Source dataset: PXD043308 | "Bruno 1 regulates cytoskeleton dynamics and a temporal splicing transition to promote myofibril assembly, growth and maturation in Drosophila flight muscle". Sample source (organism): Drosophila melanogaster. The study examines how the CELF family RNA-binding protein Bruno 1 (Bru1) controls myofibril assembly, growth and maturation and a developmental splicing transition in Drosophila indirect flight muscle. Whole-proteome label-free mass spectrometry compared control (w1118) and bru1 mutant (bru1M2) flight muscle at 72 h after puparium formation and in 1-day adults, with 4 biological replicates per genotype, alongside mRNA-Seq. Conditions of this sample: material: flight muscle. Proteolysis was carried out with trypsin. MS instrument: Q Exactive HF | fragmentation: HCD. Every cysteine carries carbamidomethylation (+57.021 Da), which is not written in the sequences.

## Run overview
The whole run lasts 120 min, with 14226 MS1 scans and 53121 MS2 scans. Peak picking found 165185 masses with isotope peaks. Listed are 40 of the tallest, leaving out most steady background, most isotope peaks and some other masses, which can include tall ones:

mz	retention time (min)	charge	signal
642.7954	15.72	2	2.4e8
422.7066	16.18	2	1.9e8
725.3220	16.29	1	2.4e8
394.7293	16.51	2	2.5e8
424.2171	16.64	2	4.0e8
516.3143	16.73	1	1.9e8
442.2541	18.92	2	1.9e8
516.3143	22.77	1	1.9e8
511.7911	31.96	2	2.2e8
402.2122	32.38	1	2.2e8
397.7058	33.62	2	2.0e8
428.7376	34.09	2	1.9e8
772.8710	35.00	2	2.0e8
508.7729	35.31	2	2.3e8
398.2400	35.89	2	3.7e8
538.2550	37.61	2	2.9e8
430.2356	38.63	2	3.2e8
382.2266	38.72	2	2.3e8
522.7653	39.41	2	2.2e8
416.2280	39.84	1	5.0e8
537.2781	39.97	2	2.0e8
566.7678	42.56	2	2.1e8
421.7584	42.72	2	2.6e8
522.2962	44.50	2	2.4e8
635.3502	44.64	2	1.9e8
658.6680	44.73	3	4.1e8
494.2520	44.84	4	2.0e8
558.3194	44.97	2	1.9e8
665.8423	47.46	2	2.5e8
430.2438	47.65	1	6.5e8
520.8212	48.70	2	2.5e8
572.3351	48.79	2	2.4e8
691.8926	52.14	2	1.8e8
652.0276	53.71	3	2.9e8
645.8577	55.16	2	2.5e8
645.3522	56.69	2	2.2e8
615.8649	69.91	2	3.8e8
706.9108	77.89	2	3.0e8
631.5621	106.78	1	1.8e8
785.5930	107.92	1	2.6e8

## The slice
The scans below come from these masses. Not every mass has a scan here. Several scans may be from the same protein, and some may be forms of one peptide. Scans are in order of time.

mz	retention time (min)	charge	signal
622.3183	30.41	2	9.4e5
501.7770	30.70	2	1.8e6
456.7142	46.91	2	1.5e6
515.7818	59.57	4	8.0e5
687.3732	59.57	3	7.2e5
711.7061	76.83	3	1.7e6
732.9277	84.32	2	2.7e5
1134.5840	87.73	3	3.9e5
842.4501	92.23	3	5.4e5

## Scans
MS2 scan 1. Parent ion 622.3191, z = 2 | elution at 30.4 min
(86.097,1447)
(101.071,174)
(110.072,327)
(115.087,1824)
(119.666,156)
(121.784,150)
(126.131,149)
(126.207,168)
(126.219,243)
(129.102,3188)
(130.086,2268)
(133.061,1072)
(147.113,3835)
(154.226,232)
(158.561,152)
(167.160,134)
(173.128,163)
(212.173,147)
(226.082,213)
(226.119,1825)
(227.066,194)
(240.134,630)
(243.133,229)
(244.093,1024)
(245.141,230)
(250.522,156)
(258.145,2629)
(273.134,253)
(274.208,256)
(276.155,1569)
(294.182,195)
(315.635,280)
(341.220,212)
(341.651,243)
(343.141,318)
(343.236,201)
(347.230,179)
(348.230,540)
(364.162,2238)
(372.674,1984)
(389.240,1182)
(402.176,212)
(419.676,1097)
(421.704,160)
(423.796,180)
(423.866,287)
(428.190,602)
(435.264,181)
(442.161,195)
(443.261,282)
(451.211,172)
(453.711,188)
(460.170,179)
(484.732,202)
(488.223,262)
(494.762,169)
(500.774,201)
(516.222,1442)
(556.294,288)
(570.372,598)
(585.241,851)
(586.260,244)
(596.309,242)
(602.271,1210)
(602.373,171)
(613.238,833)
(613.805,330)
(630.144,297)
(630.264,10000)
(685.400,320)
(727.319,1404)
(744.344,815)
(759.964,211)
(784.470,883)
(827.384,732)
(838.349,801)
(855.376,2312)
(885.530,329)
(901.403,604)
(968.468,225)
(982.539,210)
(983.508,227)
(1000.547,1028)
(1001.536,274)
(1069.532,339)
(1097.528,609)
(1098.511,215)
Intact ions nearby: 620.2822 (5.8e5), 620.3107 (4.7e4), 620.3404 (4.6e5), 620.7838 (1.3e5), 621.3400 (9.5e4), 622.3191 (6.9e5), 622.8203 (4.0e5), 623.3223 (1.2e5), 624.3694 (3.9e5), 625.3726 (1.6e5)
Candidate sequences:
1. DQDTVDRAPVK, firm
Matched peaks: y1 (147.113), y3 (343.236), y5 (570.372), y6 (685.400), y7 (784.470), y8 (885.530), y8^2 (443.261), y9 (1000.547), y9^2 (500.774), b2 (244.093), b4 (460.170), b8 (901.403), b8^2 (451.211), b10 (1097.528), y1-18 (129.102), y1-17 (130.086), y9-18 (982.539), y9-17 (983.508), y10-17^2 (556.294), b2-18 (226.082), b2-17 (227.066), b4-18 (442.161), a10 (1069.532), precursor-17^2 (613.805), immonium Q (101.071)

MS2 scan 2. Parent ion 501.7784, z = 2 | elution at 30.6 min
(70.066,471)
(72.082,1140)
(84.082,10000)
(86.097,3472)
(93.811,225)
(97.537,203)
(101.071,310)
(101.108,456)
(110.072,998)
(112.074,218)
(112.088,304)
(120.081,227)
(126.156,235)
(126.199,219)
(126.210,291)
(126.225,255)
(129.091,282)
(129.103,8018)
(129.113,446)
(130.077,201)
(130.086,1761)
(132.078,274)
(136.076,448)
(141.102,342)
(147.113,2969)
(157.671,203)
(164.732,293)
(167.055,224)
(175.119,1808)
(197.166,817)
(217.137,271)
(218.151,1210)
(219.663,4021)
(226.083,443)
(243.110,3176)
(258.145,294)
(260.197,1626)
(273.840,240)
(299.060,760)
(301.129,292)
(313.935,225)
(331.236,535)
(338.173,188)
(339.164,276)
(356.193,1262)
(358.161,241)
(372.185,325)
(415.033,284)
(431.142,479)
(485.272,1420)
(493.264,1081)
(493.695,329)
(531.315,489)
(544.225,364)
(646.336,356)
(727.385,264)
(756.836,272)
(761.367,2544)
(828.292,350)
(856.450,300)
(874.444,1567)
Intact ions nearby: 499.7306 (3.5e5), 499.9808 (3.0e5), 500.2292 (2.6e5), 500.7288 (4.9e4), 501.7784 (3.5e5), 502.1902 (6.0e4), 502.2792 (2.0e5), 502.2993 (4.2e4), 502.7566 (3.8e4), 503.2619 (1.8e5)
Candidate sequences:
1. KIDDAELAK, firm
Matched peaks: y1 (147.113), y2 (218.151), y3 (331.236), y5 (531.315), y6 (646.336), y7 (761.367), y8 (874.444), b8 (856.450), y1-18 (129.103), y1-17 (130.086), y7-18^2 (372.185), a1 (101.108), precursor-17^2 (493.264), int. DDAE (431.142), immonium K-17 (84.082), immonium L/I (86.097)

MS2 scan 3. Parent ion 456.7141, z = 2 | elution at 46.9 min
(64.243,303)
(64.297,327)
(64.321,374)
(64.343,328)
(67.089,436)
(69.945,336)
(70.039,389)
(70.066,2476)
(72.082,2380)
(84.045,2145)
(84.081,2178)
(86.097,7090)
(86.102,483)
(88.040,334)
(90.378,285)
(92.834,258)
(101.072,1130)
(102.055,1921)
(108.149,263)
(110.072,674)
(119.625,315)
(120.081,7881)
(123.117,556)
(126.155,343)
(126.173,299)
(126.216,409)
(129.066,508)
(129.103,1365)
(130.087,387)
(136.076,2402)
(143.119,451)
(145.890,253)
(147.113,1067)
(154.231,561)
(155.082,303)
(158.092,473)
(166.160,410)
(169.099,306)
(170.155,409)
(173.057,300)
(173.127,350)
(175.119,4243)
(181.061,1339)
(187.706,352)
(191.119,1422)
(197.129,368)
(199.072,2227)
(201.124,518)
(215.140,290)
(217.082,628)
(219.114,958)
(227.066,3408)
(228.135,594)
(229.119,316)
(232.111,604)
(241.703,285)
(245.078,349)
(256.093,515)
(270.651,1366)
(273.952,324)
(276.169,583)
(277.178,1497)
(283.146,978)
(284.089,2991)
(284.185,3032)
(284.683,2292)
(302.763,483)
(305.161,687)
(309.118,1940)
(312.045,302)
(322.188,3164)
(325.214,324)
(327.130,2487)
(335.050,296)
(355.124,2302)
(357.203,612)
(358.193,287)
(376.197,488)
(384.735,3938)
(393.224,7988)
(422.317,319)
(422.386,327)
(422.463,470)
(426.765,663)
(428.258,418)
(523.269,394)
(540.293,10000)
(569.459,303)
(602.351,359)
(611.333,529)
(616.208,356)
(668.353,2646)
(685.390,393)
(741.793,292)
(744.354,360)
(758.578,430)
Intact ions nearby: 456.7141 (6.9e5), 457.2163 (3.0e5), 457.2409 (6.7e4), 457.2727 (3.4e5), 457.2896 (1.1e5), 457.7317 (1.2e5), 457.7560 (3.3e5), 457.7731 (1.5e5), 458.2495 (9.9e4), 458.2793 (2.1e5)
Candidate sequences:
1. EDGAFAFR, firm
Matched peaks: y1 (175.119), y2 (322.188), y3 (393.224), y4 (540.293), y4^2 (270.651), y5 (611.333), y6 (668.353), b2 (245.078), y1-17 (158.092), y2-17 (305.161), y3-17 (376.197), y4-17 (523.269), b2-18 (227.066), b3-18 (284.089), b4-18 (355.124), a1 (102.055), a2 (217.082), int. GA-28 (101.072), int. GA (129.066), int. DG (173.057), int. AF-28 (191.119), int. AF (219.114), immonium E-18 (84.045), immonium D (88.040), immonium F (120.081)

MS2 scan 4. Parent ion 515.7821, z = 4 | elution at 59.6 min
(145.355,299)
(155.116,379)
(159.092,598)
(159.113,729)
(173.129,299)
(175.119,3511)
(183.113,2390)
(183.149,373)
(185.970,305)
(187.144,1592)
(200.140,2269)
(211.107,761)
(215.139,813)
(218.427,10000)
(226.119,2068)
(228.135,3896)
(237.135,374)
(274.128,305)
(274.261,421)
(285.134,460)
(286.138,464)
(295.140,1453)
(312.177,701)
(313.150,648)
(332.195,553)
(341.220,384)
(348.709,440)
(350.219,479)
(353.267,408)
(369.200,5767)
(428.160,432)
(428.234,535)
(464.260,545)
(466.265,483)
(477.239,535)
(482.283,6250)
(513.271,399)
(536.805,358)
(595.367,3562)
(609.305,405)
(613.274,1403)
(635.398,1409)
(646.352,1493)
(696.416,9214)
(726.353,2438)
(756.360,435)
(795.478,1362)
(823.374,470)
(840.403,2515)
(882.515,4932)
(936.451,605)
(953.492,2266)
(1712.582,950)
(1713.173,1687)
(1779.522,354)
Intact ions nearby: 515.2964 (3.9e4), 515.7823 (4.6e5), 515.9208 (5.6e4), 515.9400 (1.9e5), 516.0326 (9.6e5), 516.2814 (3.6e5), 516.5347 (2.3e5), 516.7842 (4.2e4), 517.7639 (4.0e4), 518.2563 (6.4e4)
Candidate sequences:
1. LNIVHFGGDPQSVTLLGHR, firm
Matched peaks: y1 (175.119), y2 (312.177), y3 (369.200), y4 (482.283), y5 (595.367), y6 (696.416), y6^2 (348.709), y7 (795.478), y8 (882.515), b2 (228.135), b3 (341.220), b9 (953.492), b9^2 (477.239), b2-17 (211.107), b9-17 (936.451), a2 (200.140), int. TL-28 (187.144), int. TL (215.139), int. PQ (226.119), int. VH (237.135), int. HF (285.134), int. PQS-18 (295.140), int. PQS (313.150), int. IVH (350.219), int. NIVH (464.260)

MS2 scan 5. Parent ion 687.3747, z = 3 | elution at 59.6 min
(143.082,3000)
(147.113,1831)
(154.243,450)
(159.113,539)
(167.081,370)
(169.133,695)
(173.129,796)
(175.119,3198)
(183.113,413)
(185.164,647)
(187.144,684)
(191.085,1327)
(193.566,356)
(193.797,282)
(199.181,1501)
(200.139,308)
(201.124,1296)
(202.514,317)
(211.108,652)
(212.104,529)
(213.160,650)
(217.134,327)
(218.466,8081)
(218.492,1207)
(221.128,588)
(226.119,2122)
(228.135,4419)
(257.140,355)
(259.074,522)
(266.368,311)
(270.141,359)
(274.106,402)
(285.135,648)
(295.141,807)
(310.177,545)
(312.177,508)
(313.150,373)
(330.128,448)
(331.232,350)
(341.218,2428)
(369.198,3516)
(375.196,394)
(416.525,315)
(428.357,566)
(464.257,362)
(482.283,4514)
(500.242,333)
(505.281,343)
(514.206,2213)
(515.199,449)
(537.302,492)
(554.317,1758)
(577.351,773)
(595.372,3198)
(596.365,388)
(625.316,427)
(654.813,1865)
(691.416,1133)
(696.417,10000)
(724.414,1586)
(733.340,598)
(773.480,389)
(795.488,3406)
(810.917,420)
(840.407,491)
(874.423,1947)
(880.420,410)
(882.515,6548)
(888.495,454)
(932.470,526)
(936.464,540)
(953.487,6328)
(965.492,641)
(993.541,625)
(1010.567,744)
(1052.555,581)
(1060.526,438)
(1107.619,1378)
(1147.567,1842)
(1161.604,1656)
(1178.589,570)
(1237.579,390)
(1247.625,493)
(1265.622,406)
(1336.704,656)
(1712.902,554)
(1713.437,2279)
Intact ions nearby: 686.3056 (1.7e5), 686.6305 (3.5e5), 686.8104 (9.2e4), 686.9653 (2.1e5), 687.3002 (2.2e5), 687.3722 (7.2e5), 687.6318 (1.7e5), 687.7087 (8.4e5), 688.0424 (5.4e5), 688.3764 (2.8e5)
Same neutral mass as scan 4, at another charge and at about the same time. The peaks in common include scan 4's y1, y2, y3, y4, y5, y6, y7 and y8.
Candidate sequences:
1. LNIVHFGGDPQSVTLLGHR, firm
Matched peaks: y1 (175.119), y2 (312.177), y3 (369.198), y4 (482.283), y5 (595.372), y6 (696.417), y7 (795.488), y8 (882.515), y9 (1010.567), y10 (1107.619), y10^2 (554.317), y13 (1336.704), y15^2 (810.917), b2 (228.135), b3 (341.218), b5 (577.351), b6 (724.414), b9 (953.487), b11 (1178.589), b12 (1265.622), y9-17 (993.541), y18-17^2 (965.492), b2-17 (211.108), b9-17 (936.464), b12-18 (1247.625), a2 (200.139), int. VT-28 (173.129), int. VT-18 (183.113), int. IV-28 (185.164), int. VT (201.124), int. IV (213.160), int. PQ (226.119), int. HF-28 (257.140), int. HF (285.135), int. PQS-18 (295.141), int. PQS (313.150)

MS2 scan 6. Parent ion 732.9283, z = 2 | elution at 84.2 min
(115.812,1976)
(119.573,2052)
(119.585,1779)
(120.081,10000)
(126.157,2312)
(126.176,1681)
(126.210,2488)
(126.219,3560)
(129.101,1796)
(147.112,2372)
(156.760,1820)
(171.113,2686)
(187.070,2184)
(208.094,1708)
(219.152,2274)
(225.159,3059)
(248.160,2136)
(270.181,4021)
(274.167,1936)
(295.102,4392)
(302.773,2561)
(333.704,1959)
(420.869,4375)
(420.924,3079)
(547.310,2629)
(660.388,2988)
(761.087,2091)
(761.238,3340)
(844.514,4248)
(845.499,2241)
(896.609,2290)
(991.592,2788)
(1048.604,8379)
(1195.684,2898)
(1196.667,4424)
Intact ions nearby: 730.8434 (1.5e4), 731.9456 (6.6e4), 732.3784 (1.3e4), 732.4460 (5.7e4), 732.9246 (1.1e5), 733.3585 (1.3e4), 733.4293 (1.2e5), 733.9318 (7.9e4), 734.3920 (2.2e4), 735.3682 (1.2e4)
Candidate sequences:
1. LGVFGFLALDALTK, firm
Matched peaks: y1 (147.112), y2 (248.160), y5 (547.310), y6 (660.388), y8 (844.514), y9 (991.592), y10 (1048.604), y11 (1195.684), b2 (171.113), b3 (270.181), y1-18 (129.101), int. DA (187.070), immonium F (120.081)

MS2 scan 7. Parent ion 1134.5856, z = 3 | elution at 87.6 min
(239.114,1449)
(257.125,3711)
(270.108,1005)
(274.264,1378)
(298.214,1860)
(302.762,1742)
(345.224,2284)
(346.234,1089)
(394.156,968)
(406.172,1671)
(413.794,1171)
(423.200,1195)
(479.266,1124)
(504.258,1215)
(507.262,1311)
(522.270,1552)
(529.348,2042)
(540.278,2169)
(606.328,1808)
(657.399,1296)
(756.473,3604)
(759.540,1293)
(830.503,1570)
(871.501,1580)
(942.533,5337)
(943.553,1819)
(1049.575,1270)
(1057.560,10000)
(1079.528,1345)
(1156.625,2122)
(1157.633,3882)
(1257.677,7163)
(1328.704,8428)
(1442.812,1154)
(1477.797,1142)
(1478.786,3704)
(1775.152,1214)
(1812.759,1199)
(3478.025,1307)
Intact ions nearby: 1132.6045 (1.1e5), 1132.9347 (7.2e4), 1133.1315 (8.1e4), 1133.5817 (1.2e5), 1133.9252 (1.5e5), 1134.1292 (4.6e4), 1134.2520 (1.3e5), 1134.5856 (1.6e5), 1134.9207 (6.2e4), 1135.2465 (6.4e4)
Candidate sequences:
1. QQPSVPFYVVTQGEGPDQLATVDADVQAILGR picked at isotope +3, good
Matched peaks: y3 (345.224), y5 (529.348), y6 (657.399), y7 (756.473), y8 (871.501), y9 (942.533), y10 (1057.560), y11 (1156.625), y12 (1257.677), y13 (1328.704), b2 (257.125), b5 (540.278), b2-18 (239.114), b4-18 (423.200), b5-18 (522.270), int. GPD (270.108), int. AIL (298.214), int. VPFY (507.262), int. PFYVV (606.328), y11 isotope (1157.633)

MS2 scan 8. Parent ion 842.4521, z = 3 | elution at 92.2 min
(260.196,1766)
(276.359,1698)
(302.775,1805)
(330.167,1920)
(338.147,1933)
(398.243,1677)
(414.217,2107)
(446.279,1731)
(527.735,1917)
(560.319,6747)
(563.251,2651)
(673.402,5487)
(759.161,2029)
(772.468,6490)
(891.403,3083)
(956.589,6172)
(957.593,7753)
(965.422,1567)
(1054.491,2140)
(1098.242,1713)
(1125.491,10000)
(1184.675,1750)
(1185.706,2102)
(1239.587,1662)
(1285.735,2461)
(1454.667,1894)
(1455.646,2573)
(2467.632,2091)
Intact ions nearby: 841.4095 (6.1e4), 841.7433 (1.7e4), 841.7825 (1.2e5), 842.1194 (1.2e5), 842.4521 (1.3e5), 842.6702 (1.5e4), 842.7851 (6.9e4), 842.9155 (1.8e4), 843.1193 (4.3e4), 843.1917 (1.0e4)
Candidate sequences:
1. EAHPPTSGNYALTDIIAVLNWIK picked at isotope +2, firm
Matched peaks: y2 (260.196), y3 (446.279), y4 (560.319), y5 (673.402), y6 (772.468), y8 (956.589), y11 (1285.735), b3 (338.147), b9 (891.403), b10^2 (527.735), b11 (1125.491), b11^2 (563.251), b14 (1454.667), int. LTD (330.167), y8 isotope (957.593)

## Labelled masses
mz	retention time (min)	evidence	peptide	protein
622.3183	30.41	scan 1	DQDTVDRAPVK	Nrt
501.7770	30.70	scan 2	KIDDAELAK	Nrt
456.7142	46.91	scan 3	EDGAFAFR	Nrt
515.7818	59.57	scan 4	LNIVHFGGDPQSVTLLGHR	Nrt
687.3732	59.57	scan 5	LNIVHFGGDPQSVTLLGHR	Nrt
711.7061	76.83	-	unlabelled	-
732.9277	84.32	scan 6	LGVFGFLALDALTK	Nrt
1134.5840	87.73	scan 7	QQPSVPFYVVTQGEGPDQLATVDADVQAILGR picked at isotope +3	Nrt
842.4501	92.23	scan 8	EAHPPTSGNYALTDIIAVLNWIK picked at isotope +2	Nrt

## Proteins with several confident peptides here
- Scans 1, 2, 3, 4, 5, 6, 7 and 8: 7 peptides of Neurotactin (Nrt, P23654). These scans cover residues 66-74, 266-276, 375-382, 493-548 and 746-777 of its 846 residues.